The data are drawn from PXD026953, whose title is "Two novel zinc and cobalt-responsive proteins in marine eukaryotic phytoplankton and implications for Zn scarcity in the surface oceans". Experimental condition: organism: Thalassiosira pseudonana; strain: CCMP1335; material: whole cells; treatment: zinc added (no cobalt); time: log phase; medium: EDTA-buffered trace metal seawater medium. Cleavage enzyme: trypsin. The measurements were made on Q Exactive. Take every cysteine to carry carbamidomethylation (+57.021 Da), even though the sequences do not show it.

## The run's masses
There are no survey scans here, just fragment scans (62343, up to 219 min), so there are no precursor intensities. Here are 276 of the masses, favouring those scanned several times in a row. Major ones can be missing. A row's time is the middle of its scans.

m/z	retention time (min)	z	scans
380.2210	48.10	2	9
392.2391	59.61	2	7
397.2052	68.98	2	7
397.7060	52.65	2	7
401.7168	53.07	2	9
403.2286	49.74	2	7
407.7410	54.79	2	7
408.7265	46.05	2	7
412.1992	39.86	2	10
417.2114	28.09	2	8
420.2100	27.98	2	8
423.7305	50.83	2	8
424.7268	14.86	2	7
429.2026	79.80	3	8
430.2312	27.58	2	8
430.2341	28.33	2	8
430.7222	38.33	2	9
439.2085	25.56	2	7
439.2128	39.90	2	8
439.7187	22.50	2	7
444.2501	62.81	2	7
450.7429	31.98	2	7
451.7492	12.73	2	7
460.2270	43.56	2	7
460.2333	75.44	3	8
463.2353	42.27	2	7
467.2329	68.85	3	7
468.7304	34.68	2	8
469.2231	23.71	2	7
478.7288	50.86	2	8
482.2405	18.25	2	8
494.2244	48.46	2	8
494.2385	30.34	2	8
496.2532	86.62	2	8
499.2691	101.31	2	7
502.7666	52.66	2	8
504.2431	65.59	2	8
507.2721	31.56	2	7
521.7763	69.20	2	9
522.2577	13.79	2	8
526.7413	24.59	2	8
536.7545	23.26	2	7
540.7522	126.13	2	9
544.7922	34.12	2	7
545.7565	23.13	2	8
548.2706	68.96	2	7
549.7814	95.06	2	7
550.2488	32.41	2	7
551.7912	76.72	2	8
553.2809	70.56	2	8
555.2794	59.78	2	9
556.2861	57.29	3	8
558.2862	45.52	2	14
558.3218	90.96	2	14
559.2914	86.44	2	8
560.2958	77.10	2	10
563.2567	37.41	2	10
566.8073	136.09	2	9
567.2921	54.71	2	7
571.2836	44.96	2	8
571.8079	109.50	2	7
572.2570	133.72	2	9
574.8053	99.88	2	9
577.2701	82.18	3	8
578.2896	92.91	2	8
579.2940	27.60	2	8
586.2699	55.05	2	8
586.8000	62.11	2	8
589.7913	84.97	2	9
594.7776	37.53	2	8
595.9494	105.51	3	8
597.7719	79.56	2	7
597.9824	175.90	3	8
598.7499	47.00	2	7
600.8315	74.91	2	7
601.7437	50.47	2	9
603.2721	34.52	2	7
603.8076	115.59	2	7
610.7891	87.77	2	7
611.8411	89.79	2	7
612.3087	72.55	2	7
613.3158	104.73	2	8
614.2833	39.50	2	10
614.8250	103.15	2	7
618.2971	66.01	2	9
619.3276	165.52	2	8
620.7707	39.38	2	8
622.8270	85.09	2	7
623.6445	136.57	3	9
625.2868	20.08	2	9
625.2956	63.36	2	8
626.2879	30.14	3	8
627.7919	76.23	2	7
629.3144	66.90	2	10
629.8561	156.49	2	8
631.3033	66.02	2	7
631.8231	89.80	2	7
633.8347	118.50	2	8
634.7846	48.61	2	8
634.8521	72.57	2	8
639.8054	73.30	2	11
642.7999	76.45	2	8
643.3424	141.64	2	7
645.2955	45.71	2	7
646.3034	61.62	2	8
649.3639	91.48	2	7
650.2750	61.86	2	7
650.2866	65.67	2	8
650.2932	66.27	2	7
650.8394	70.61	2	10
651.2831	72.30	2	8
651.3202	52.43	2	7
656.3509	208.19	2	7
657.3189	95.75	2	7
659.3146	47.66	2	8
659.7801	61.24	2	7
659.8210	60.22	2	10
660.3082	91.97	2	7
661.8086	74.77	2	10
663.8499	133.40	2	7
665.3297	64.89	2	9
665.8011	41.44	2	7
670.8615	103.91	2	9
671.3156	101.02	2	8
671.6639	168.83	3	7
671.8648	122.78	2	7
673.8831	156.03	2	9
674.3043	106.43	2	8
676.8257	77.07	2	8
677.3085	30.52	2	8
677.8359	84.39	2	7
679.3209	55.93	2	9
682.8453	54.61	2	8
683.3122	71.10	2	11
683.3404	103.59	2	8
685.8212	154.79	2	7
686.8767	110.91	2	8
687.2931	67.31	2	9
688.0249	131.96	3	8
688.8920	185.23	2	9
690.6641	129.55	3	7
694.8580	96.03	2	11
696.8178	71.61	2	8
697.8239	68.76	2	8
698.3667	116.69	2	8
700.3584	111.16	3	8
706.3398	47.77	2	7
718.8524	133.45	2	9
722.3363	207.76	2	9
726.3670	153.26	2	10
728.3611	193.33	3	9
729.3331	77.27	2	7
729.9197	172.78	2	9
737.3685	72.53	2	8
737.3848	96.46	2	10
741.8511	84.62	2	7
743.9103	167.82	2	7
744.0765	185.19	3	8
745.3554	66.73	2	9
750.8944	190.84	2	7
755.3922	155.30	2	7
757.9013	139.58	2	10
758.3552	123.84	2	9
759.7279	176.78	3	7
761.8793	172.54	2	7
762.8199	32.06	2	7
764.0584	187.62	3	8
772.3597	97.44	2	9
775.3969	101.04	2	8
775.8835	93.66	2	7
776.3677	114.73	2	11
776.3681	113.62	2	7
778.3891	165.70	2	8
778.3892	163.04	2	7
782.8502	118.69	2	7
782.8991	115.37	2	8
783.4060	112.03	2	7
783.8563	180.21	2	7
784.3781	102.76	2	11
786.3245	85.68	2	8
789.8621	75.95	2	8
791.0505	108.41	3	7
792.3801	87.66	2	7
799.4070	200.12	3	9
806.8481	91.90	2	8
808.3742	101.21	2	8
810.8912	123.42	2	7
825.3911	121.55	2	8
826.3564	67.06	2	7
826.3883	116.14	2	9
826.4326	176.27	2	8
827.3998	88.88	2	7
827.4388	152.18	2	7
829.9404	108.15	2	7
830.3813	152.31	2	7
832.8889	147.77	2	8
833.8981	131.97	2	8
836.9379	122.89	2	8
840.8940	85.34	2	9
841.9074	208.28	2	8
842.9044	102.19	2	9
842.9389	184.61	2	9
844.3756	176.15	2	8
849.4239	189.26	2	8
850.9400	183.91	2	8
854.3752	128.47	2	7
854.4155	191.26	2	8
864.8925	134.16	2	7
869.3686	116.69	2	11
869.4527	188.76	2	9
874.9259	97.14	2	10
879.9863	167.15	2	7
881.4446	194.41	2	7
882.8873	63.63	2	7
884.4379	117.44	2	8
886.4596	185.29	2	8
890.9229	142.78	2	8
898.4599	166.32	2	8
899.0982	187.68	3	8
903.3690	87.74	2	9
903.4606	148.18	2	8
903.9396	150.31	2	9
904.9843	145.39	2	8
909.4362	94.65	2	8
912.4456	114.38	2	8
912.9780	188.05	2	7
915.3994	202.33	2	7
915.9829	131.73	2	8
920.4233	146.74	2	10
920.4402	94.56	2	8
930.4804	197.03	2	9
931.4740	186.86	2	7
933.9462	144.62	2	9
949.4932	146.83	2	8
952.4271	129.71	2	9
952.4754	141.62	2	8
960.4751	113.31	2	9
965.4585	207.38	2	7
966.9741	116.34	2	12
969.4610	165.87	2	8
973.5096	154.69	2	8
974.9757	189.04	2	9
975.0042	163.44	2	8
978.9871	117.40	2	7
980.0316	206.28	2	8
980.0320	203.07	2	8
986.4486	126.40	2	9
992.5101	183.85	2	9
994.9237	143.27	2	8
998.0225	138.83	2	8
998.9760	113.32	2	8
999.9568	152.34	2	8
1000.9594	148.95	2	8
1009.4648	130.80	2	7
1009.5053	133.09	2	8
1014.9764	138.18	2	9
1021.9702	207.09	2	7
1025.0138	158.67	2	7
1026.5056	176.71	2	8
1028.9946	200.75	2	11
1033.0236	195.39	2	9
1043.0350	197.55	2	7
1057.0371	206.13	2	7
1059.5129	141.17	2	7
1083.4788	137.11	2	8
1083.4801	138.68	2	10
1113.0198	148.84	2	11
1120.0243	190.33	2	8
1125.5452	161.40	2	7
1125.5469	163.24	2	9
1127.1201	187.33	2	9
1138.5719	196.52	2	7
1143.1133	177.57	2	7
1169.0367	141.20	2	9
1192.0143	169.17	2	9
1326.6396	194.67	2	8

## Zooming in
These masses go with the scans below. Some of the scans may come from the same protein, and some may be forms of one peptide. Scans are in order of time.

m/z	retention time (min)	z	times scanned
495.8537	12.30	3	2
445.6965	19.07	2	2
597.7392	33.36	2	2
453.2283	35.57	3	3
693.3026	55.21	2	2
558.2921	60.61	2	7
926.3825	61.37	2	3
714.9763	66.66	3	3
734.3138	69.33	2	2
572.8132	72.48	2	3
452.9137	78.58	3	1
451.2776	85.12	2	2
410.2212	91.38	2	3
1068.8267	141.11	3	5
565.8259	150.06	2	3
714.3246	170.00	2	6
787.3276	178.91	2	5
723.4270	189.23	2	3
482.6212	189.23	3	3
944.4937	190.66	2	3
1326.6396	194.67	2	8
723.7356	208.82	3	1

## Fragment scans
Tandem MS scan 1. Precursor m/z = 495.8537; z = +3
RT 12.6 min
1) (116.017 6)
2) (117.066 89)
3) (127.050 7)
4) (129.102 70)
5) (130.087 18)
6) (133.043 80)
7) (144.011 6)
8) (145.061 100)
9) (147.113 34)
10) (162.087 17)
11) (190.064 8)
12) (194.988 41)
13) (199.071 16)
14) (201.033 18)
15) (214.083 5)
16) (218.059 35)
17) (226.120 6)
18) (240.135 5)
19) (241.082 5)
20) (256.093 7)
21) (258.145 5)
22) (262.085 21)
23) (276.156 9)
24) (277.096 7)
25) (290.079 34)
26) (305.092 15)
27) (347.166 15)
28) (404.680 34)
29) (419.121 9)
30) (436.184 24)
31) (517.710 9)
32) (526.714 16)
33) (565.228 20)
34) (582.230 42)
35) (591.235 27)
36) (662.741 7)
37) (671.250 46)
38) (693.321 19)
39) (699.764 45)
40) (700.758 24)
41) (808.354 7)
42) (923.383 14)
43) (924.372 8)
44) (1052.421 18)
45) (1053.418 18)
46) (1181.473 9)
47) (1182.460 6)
ID: SGCEEDDKECEK - 0.99
What each peak is:
m/z 145.061: b2
m/z 117.066: a2
m/z 133.043: imm. C(cam)
m/z 129.102: y1-H2O
m/z 671.250: y10 2+
m/z 699.764: y11 2+
m/z 582.230: y9-H2O 2+
m/z 218.059: GC internal
m/z 404.680: y6 2+
m/z 290.079: CE internal
m/z 147.113: y1
m/z 591.235: y9 2+
m/z 436.184: y3
m/z 262.085: CE-CO internal
m/z 565.228: y4
m/z 693.321: y5
m/z 1053.418: y8 M+1
m/z 130.087: y1-NH3
m/z 1052.421: y8
m/z 526.714: y8 2+
m/z 347.166: y5 2+
m/z 305.092: b3
m/z 923.383: y7
m/z 419.121: CEE internal
m/z 517.710: y8-H2O 2+
m/z 1181.473: y9
m/z 276.156: y2
m/z 190.064: GC-CO internal
m/z 277.096: a3
m/z 808.354: y6
m/z 662.741: y10-NH3 2+
m/z 127.050: b2-H2O
m/z 258.145: y2-H2O

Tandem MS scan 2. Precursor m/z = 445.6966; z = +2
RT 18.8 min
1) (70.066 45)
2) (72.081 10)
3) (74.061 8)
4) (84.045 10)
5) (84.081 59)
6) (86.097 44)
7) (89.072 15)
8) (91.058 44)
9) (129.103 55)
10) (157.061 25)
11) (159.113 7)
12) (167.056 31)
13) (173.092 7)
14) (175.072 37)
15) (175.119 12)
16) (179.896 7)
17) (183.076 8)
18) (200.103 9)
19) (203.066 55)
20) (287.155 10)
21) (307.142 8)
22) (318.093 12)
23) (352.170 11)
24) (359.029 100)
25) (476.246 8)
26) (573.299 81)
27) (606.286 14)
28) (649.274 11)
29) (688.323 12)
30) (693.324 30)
ID: SDDPDVSR - 0.90; SDDPEATR - 0.05
What each peak is (top candidate):
m/z 573.299: y5
m/z 203.066: b2
m/z 70.066: imm. P
m/z 175.072: a2
m/z 175.119: y1
m/z 318.093: b3
m/z 688.323: y6
m/z 72.081: imm. V
m/z 287.155: y5 2+
m/z 476.246: y4

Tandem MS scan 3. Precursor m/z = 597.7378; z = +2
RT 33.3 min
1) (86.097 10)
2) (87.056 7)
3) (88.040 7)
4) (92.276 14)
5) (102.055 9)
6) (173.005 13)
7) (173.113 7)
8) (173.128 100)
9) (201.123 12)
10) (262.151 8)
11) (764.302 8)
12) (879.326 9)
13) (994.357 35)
ID: SLDDEDDETR - 0.90
What each peak is:
m/z 173.128: a2
m/z 994.357: y8
m/z 201.123: b2
m/z 86.097: imm. L/I
m/z 102.055: imm. E
m/z 879.326: y7
m/z 764.302: y6
m/z 88.040: imm. D

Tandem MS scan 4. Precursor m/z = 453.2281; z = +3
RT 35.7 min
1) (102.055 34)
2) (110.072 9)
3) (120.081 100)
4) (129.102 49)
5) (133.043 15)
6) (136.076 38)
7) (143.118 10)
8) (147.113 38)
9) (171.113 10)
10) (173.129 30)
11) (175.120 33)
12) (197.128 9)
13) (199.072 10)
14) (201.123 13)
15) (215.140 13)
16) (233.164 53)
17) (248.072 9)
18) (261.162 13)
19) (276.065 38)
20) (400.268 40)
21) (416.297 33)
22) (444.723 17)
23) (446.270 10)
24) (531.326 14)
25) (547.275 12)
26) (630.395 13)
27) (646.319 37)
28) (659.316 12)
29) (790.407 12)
ID: unassigned

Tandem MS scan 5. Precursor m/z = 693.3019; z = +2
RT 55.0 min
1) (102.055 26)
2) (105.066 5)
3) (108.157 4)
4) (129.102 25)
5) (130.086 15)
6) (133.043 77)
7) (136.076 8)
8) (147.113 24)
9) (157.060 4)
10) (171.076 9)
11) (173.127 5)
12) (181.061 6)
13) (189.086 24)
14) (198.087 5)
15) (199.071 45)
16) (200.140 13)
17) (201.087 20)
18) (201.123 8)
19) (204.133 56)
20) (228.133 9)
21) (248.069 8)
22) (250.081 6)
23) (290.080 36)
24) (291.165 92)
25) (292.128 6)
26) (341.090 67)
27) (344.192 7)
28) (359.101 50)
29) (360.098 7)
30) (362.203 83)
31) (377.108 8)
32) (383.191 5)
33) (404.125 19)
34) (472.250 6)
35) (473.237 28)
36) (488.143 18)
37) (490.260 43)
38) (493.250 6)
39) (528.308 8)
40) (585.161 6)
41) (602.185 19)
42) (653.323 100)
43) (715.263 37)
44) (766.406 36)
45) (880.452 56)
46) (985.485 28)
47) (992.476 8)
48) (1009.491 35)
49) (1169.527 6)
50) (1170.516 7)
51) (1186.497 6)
ID: ESCENLYQASGK - 0.99
What each peak is:
m/z 653.323: y6
m/z 291.165: y3
m/z 362.203: y4
m/z 133.043: imm. C(cam)
m/z 204.133: y2
m/z 880.452: y8
m/z 359.101: b3-H2O
m/z 199.071: b2-H2O
m/z 490.260: y5
m/z 715.263: b6-H2O
m/z 290.080: CE internal
m/z 766.406: y7
m/z 1009.491: y9
m/z 473.237: y5-NH3
m/z 102.055: a1
m/z 129.102: y1-H2O
m/z 189.086: a2
m/z 147.113: y1
m/z 404.125: CEN internal
m/z 602.185: b5-H2O
m/z 488.143: b4-H2O
m/z 130.086: y1-NH3
m/z 200.140: NL-CO internal
m/z 228.133: NL internal
m/z 377.108: b3
m/z 248.069: SC internal
m/z 136.076: imm. Y
m/z 344.192: y4-H2O
m/z 1169.527: y10
m/z 472.250: y5-H2O
m/z 292.128: YQ internal

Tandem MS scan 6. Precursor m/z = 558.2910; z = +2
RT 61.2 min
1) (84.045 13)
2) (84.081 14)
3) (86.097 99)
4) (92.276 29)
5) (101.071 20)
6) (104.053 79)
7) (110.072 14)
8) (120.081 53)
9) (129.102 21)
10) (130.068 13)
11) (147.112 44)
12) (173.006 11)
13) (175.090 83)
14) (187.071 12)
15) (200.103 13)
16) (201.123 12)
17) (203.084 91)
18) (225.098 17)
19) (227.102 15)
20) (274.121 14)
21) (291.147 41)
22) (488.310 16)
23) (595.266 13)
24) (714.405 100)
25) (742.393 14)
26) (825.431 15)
ID: MAAQPEIVEK - 0.99
What each peak is:
m/z 714.405: y6
m/z 86.097: imm. L/I
m/z 203.084: b2
m/z 175.090: a2
m/z 104.053: imm. M
m/z 147.112: y1
m/z 129.102: y1-H2O
m/z 101.071: imm. Q
m/z 488.310: y4
m/z 227.102: PE internal
m/z 825.431: y7-NH3
m/z 84.081: imm. K-NH3
m/z 274.121: b3
m/z 84.045: imm. E-H2O
m/z 200.103: AQ internal

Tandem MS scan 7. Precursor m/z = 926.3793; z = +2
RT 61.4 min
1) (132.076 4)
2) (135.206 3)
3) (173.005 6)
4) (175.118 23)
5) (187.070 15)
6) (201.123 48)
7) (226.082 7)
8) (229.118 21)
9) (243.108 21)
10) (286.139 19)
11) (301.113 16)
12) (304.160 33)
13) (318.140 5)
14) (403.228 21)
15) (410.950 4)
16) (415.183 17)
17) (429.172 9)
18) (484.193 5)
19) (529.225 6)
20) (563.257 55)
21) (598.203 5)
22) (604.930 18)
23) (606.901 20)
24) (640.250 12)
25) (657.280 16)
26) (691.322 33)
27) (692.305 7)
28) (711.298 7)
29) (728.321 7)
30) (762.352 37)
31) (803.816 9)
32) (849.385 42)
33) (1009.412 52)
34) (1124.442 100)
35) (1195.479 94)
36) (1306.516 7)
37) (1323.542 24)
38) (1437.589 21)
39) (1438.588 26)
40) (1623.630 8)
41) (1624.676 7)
ID: DIGENQADCSAQCVER - 0.99
What each peak is:
m/z 1124.442: y9
m/z 1195.479: y10
m/z 563.257: y4
m/z 1009.412: y8
m/z 201.123: a2
m/z 849.385: y7
m/z 762.352: y6
m/z 304.160: y2
m/z 691.322: y5
m/z 1438.588: y12 M+1
m/z 1323.542: y11
m/z 175.118: y1
m/z 1437.589: y12
m/z 229.118: b2
m/z 403.228: y3
m/z 243.108: NQ internal
m/z 286.139: b3
m/z 415.183: b4
m/z 657.280: b6
m/z 301.113: GEN internal
m/z 187.070: GE internal
m/z 640.250: b6-NH3
m/z 429.172: GENQ internal
m/z 803.816: y14-NH3 2+
m/z 1623.630: y14
m/z 1306.516: y11-NH3
m/z 728.321: b7
m/z 711.298: b7-NH3
m/z 529.225: b5

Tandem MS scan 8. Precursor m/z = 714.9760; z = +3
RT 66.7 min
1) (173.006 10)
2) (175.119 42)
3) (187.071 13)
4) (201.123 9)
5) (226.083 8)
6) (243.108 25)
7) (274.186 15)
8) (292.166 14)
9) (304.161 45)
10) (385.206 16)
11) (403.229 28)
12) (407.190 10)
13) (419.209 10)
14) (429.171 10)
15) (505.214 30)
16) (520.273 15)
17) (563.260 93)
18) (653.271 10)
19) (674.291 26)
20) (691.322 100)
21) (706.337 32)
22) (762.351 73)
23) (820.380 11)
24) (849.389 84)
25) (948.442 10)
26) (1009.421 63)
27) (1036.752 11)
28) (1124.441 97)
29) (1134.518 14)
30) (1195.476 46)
Against scan 7, this peptide measures about 291.16 Da heavier. The peaks in common include scan 7's y3, y4, y5, y6, y7, y8, y9 and y10. Moved by the same mass: scan 7's b2 to 520.273 (b4 here), b4 to 706.337 (b6 here), b5 to 820.380 (b7 here), b6 to 948.442 (b8 here).
ID: YKDIGENQADCSAQCVER - 0.99
What each peak is:
m/z 691.322: y5
m/z 1124.441: y9
m/z 563.260: y4
m/z 849.389: y7
m/z 762.351: y6
m/z 1009.421: y8
m/z 1195.476: y10
m/z 304.161: y2
m/z 175.119: y1
m/z 706.337: b6
m/z 505.214: y8 2+
m/z 403.229: y3
m/z 674.291: y5-NH3
m/z 243.108: NQ internal
m/z 520.273: b4
m/z 1134.518: b10
m/z 292.166: b2
m/z 187.071: GE internal
m/z 820.380: b7
m/z 948.442: b8
m/z 653.271: y11-H2O 2+
m/z 407.190: b3
m/z 429.171: GENQ internal

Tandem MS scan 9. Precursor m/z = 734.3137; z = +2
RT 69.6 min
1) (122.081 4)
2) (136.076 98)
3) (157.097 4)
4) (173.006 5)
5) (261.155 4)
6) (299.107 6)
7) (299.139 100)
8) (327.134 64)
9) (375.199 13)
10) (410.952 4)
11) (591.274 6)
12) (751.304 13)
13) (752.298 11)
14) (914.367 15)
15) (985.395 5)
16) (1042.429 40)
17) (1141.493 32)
ID: YYVGAYCSENGGK - 0.99
What each peak is:
m/z 299.139: a2
m/z 136.076: imm. Y
m/z 327.134: b2
m/z 1042.429: y10
m/z 1141.493: y11
m/z 914.367: y8
m/z 375.199: y4
m/z 751.304: y7
m/z 591.274: y6
m/z 157.097: VG internal
m/z 261.155: y3

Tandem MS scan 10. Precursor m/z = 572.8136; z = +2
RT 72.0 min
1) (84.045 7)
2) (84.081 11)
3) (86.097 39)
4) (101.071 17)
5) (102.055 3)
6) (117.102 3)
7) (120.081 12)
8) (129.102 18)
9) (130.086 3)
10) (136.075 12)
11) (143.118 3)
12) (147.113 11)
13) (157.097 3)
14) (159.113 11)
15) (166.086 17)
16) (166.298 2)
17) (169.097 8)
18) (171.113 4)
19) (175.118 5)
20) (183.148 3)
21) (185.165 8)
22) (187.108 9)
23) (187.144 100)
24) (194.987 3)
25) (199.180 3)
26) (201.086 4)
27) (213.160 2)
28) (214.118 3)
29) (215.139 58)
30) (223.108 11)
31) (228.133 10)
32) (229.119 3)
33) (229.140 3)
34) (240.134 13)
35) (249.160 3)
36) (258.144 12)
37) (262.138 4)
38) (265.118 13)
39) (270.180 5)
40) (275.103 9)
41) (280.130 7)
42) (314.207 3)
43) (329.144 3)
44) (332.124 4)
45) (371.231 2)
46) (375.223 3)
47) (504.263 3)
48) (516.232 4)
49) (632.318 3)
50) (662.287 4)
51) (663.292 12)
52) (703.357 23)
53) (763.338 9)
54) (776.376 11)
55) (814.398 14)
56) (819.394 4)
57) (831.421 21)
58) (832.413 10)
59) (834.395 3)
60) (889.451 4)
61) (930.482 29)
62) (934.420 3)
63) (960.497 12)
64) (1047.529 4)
ID: TLVQAQELDK - 0.99
What each peak is:
m/z 187.144: a2
m/z 215.139: b2
m/z 86.097: imm. L/I
m/z 930.482: y8
m/z 703.357: y6
m/z 831.421: y7
m/z 129.102: y1-H2O
m/z 101.071: imm. Q
m/z 814.398: y7-NH3
m/z 147.113: y1
m/z 84.081: imm. K-NH3
m/z 228.133: VQ internal
m/z 185.165: LV-CO internal
m/z 84.045: imm. E-H2O
m/z 262.138: y2
m/z 504.263: y4
m/z 102.055: imm. E
m/z 130.086: y1-NH3
m/z 314.207: b3
m/z 375.223: y3
m/z 632.318: y5
m/z 229.119: LD internal
m/z 329.144: AQE internal
m/z 213.160: LV internal

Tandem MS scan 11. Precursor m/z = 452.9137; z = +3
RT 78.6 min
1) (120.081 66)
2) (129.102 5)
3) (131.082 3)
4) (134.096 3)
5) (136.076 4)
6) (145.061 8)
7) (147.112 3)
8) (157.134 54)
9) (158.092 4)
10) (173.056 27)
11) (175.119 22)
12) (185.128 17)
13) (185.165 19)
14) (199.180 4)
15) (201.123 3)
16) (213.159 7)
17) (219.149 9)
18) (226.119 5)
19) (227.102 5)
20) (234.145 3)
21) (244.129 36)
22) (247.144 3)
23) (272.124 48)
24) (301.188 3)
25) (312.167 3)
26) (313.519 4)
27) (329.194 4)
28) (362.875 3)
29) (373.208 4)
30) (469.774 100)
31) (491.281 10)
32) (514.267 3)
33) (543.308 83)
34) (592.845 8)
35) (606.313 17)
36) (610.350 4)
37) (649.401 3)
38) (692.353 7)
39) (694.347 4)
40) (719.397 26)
ID: not identified

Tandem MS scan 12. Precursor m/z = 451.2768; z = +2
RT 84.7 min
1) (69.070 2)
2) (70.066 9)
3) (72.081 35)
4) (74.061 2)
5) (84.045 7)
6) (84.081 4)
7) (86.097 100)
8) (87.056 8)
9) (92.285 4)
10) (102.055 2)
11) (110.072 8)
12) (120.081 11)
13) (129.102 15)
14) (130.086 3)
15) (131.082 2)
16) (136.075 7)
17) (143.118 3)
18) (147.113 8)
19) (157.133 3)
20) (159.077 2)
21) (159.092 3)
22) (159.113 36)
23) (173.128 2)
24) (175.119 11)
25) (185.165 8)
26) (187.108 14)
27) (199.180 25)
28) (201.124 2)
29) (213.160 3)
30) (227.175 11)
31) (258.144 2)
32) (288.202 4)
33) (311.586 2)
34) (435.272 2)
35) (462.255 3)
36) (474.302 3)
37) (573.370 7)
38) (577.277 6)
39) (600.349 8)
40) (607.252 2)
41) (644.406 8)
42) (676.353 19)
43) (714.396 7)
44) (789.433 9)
ID: ASVAVSVLR - 0.98
What each peak is:
m/z 86.097: imm. L/I
m/z 159.113: SV-CO internal
m/z 72.081: imm. V
m/z 187.108: SV internal
m/z 175.119: y1
m/z 185.165: VL-CO internal
m/z 644.406: y6
m/z 573.370: y5
m/z 288.202: y2
m/z 213.160: VL internal
m/z 474.302: y4
m/z 131.082: a2
m/z 159.077: b2
m/z 258.144: b3

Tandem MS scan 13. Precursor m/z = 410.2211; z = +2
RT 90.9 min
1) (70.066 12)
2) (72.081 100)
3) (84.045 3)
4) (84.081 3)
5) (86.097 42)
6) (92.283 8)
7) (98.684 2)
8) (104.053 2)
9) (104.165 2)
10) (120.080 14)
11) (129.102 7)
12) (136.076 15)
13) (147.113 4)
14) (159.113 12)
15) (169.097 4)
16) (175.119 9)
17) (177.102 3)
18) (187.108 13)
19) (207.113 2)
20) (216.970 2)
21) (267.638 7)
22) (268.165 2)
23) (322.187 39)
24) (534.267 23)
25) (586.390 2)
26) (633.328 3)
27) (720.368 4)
ID: VSVPDFR - 0.99
What each peak is:
m/z 72.081: imm. V
m/z 322.187: y2
m/z 534.267: y4
m/z 120.080: imm. F
m/z 187.108: b2
m/z 70.066: imm. P
m/z 159.113: a2
m/z 175.119: y1
m/z 267.638: y4 2+
m/z 720.368: y6
m/z 169.097: b2-H2O
m/z 268.165: b3-H2O

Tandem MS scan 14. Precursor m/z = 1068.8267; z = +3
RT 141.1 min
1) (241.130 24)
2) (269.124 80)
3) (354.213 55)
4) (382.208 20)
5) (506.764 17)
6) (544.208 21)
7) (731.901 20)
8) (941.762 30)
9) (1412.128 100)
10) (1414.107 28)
ID: GNPIPESMTDDETGEALMQRPDDTSSALVK - 0.60
What each peak is:
m/z 1412.128: y26 2+
m/z 269.124: b3
m/z 354.213: a4
m/z 241.130: a3
m/z 382.208: b4

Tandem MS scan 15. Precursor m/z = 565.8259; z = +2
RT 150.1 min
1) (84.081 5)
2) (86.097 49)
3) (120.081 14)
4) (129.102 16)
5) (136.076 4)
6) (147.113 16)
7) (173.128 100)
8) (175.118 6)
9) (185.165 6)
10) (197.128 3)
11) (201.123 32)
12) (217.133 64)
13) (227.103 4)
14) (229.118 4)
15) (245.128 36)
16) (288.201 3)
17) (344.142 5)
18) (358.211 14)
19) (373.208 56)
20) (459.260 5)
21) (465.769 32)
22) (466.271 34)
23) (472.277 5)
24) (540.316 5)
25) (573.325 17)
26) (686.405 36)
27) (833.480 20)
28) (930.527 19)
ID: SIPFLTVPEK - 0.99
What each peak is:
m/z 173.128: a2
m/z 217.133: PF-CO internal
m/z 373.208: y3
m/z 86.097: imm. L/I
m/z 686.405: y6
m/z 245.128: PF internal
m/z 466.271: y8 2+ M+1
m/z 465.769: y8 2+
m/z 201.123: b2
m/z 833.480: y7
m/z 930.527: y8
m/z 573.325: y5
m/z 147.113: y1
m/z 129.102: y1-H2O
m/z 358.211: IPF internal
m/z 120.081: imm. F
m/z 540.316: b5-H2O
m/z 472.277: y4
m/z 459.260: PFLT internal
m/z 84.081: imm. K-NH3
m/z 227.103: PE internal
m/z 197.128: VP internal

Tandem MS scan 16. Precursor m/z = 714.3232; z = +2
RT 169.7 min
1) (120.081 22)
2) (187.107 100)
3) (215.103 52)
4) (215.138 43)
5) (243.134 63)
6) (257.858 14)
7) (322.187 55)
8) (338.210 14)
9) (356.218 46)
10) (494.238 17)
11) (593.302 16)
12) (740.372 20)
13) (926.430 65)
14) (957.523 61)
ID: DVTGEGEFVGDFR - 0.99
What each peak is:
m/z 187.107: a2
m/z 926.430: y8
m/z 322.187: y2
m/z 215.103: b2
m/z 120.081: imm. F
m/z 740.372: y6
m/z 494.238: y4
m/z 593.302: y5

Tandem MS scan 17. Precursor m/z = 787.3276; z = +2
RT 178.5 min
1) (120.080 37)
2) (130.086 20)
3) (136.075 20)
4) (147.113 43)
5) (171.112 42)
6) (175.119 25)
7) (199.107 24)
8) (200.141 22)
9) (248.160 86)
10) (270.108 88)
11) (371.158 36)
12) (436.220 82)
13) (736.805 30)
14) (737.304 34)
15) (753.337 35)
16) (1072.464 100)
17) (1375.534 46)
ID: TPGDMGFDWMGMTK - 0.99
What each peak is:
m/z 1072.464: y9
m/z 270.108: PGD internal
m/z 248.160: y2
m/z 436.220: y4
m/z 1375.534: y12
m/z 147.113: y1
m/z 171.112: a2
m/z 120.080: imm. F
m/z 371.158: b4
m/z 753.337: y6
m/z 737.304: y13 2+ M+1
m/z 736.805: y13 2+
m/z 199.107: b2
m/z 130.086: y1-NH3

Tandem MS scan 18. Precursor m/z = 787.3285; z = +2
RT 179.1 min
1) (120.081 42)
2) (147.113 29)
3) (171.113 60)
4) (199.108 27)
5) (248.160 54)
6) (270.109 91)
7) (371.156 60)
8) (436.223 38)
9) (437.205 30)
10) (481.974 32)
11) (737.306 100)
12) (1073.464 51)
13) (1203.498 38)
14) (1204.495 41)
The same precursor as scan 17. Recurring here: that scan's b2, b4, y1, y2 and y4.
ID: TPGDMGFDWMGMTK - 0.90
What each peak is:
m/z 270.109: PGD internal
m/z 171.113: a2
m/z 371.156: b4
m/z 248.160: y2
m/z 120.081: imm. F
m/z 1204.495: y10 M+1
m/z 1203.498: y10
m/z 436.223: y4
m/z 147.113: y1
m/z 199.108: b2

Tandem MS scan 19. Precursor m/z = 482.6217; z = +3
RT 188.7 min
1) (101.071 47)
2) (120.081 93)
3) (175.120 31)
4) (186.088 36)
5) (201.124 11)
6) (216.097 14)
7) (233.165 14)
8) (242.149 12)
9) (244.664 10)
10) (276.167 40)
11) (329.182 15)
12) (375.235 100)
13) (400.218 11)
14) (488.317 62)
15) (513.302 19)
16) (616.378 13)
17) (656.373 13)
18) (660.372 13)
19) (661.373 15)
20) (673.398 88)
ID: ISQLAFLGQIVTR - 0.99
What each peak is:
m/z 375.235: y3
m/z 120.081: imm. F
m/z 673.398: y6
m/z 488.317: y4
m/z 101.071: imm. Q
m/z 276.167: y2
m/z 186.088: GQ internal
m/z 175.120: y1
m/z 513.302: b5
m/z 329.182: b3
m/z 216.097: SQ internal
m/z 656.373: y6-NH3
m/z 616.378: y5
m/z 660.372: b6
m/z 242.149: QL internal
m/z 201.124: b2
m/z 400.218: SQLA internal
m/z 244.664: y4 2+

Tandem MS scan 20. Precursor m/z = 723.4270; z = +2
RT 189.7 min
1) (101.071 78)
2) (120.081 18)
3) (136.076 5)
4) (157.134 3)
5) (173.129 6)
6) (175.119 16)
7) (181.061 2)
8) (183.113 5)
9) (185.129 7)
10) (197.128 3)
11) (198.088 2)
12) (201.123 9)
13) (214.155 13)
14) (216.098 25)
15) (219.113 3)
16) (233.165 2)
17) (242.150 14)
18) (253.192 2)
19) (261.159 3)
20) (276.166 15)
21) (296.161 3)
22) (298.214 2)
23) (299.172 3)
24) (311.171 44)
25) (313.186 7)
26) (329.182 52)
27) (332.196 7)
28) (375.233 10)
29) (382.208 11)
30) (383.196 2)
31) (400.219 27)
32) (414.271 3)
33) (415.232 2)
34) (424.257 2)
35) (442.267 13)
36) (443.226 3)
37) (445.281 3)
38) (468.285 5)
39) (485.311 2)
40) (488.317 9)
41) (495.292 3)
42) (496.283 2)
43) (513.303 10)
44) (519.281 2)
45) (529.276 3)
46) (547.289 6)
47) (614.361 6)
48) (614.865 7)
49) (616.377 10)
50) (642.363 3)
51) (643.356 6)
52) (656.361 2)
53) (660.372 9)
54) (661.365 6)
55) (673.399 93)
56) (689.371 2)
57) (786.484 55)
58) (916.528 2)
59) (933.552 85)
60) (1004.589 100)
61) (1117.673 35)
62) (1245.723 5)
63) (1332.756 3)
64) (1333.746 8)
The same neutral mass as scan 19, in a different charge state. Recurring here: that scan's b5, b6, y1, y2, y3, y4, y5 and y6.
ID: ISQLAFLGQIVTR - 0.99
What each peak is:
m/z 1004.589: y9
m/z 673.399: y6
m/z 933.552: y8
m/z 101.071: imm. Q
m/z 786.484: y7
m/z 329.182: b3
m/z 311.171: b3-H2O
m/z 1117.673: y10
m/z 400.219: SQLA internal
m/z 216.098: SQ internal
m/z 120.081: imm. F
m/z 175.119: y1
m/z 276.166: y2
m/z 242.150: QL internal
m/z 214.155: QL-CO internal
m/z 442.267: b4
m/z 375.233: y3
m/z 616.377: y5
m/z 513.303: b5
m/z 488.317: y4
m/z 660.372: b6
m/z 201.123: b2
m/z 614.865: y11-H2O 2+ M+1
m/z 185.129: LA internal
m/z 332.196: LAF internal
m/z 313.186: QLA internal
m/z 614.361: y11-H2O 2+
m/z 173.129: a2
m/z 183.113: b2-H2O
m/z 1245.723: y11
m/z 414.271: a4
m/z 261.159: FL internal
m/z 445.281: LAFL internal
m/z 642.363: b6-H2O
m/z 1332.756: y12
m/z 299.172: LGQ internal
m/z 495.292: b5-H2O
m/z 219.113: AF internal
m/z 157.134: LA-CO internal
m/z 916.528: y8-NH3
m/z 485.311: a5
m/z 198.088: SQ-H2O internal
m/z 233.165: FL-CO internal
m/z 424.257: b4-H2O

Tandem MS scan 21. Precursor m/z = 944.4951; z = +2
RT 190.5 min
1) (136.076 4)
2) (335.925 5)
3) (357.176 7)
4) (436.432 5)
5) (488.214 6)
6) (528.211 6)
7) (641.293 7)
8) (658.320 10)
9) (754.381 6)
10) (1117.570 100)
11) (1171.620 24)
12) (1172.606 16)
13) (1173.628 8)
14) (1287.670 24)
ID: IENMLGIPQLSTGDMLR - 0.90
What each peak is:
m/z 1117.570: y10
m/z 1287.670: y12
m/z 658.320: b6
m/z 357.176: b3
m/z 641.293: b6-NH3
m/z 754.381: b7-NH3
m/z 488.214: b4

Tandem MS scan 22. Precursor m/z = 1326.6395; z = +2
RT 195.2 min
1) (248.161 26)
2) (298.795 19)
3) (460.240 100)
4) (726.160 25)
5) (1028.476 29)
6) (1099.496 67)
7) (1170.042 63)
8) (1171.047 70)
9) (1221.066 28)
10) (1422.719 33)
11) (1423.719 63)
ID: VITPFGGEGENEPLLAYEFEPDTK - 0.90
What each peak is:
m/z 460.240: y4
m/z 1099.496: y9
m/z 1170.042: y21 2+
m/z 1422.719: y12
m/z 248.161: y2

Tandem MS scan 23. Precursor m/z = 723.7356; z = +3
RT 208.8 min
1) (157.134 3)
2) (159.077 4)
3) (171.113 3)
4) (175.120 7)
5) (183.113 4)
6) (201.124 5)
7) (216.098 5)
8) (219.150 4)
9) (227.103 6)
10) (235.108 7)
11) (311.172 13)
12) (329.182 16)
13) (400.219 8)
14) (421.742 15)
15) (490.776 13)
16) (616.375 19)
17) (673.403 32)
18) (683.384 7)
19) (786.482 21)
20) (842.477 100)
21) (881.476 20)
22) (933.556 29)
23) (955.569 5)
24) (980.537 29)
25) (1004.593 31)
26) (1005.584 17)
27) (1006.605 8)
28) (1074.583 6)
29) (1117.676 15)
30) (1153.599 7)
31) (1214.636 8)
ID: KEVVDPAAAVYAIPELASLGR - 0.90
What each peak is:
m/z 842.477: y8
m/z 980.537: b10
m/z 881.476: b9
m/z 616.375: y6
m/z 329.182: ASLG internal
m/z 421.742: y8 2+
m/z 311.172: PAAA internal
m/z 490.776: b10 2+
m/z 1214.636: b12
m/z 235.108: YA internal
m/z 175.120: y1
m/z 227.103: PE internal
m/z 201.124: SL internal
m/z 955.569: y9
m/z 159.077: AS internal
m/z 183.113: SL-H2O internal
m/z 171.113: AV internal

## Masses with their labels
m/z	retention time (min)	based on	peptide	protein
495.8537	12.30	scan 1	SGCEEDDKECEK	Uncharacterized protein (B5YLZ3)
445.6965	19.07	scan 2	SDDPDVSR	COP4
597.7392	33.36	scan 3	SLDDEDDETR	COP4
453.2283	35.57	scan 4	unlabelled	-
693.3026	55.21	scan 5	ESCENLYQASGK	Uncharacterized protein (B8CBQ9)
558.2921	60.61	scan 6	MAAQPEIVEK	Uncharacterized protein (B8C429)
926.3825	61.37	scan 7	DIGENQADCSAQCVER	Uncharacterized protein (B5YLZ3)
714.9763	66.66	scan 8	YKDIGENQADCSAQCVER	Uncharacterized protein (B5YLZ3)
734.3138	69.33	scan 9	YYVGAYCSENGGK	Uncharacterized protein (B8CBQ9)
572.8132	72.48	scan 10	TLVQAQELDK	Adenylate kinase active site lid domain-containing protein (B8BTZ3)
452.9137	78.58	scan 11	unlabelled	-
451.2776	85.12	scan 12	ASVAVSVLR	COP4
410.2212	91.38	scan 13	VSVPDFR	COP4
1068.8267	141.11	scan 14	GNPIPESMTDDETGEALMQRPDDTSSALVK (uncertain)	Adenylate kinase active site lid domain-containing protein (B8BTZ3), if the peptide is right
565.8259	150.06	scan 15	SIPFLTVPEK	Lhcr3
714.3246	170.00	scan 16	DVTGEGEFVGDFR	Lhcf2
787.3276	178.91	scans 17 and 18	TPGDMGFDWMGMTK	Lhcr10
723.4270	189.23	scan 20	ISQLAFLGQIVTR	Lhcf2
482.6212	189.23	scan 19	ISQLAFLGQIVTR	Lhcf2
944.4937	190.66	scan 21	IENMLGIPQLSTGDMLR	Adenylate kinase active site lid domain-containing protein (B8BTZ3)
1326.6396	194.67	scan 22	VITPFGGEGENEPLLAYEFEPDTK	ATP synthase subunit gamma, mitochondrial (B8C1R6)
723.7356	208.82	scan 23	KEVVDPAAAVYAIPELASLGR	COP4

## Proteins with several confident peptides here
- Scans 1, 7 and 8: 3 peptides of Uncharacterized protein (THAPS_25387, B5YLZ3, Thalassiosira pseudonana). These scans cover residues 62-79 and 279-290 of its 332 residues.
- Scans 2, 3, 12, 13 and 23: 5 peptides of Coatomer subunit gamma (COP4, B8CB37, Thalassiosira pseudonana). These scans cover residues 550-559, 562-570, 638-658, 796-802 and 894-901 of its 908 residues.
- Scans 5 and 9: 2 peptides of Uncharacterized protein (THAPSDRAFT_24711, B8CBQ9, Thalassiosira pseudonana). These scans cover residues 219-231 and 305-316 of its 390 residues.
- Scans 10 and 21: 2 peptides of Adenylate kinase active site lid domain-containing protein (THAPSDRAFT_31809, B8BTZ3, Thalassiosira pseudonana). These scans cover residues 18-34 and 87-96 of its 227 residues. Scan 14 may belong here too.
- Scans 16, 19 and 20: 2 peptides of Fucoxanthin chlorophyll a/c protein 2 (Lhcf2, B8CEV8, Thalassiosira pseudonana). These scans cover residues 70-82 and 133-145 of its 198 residues.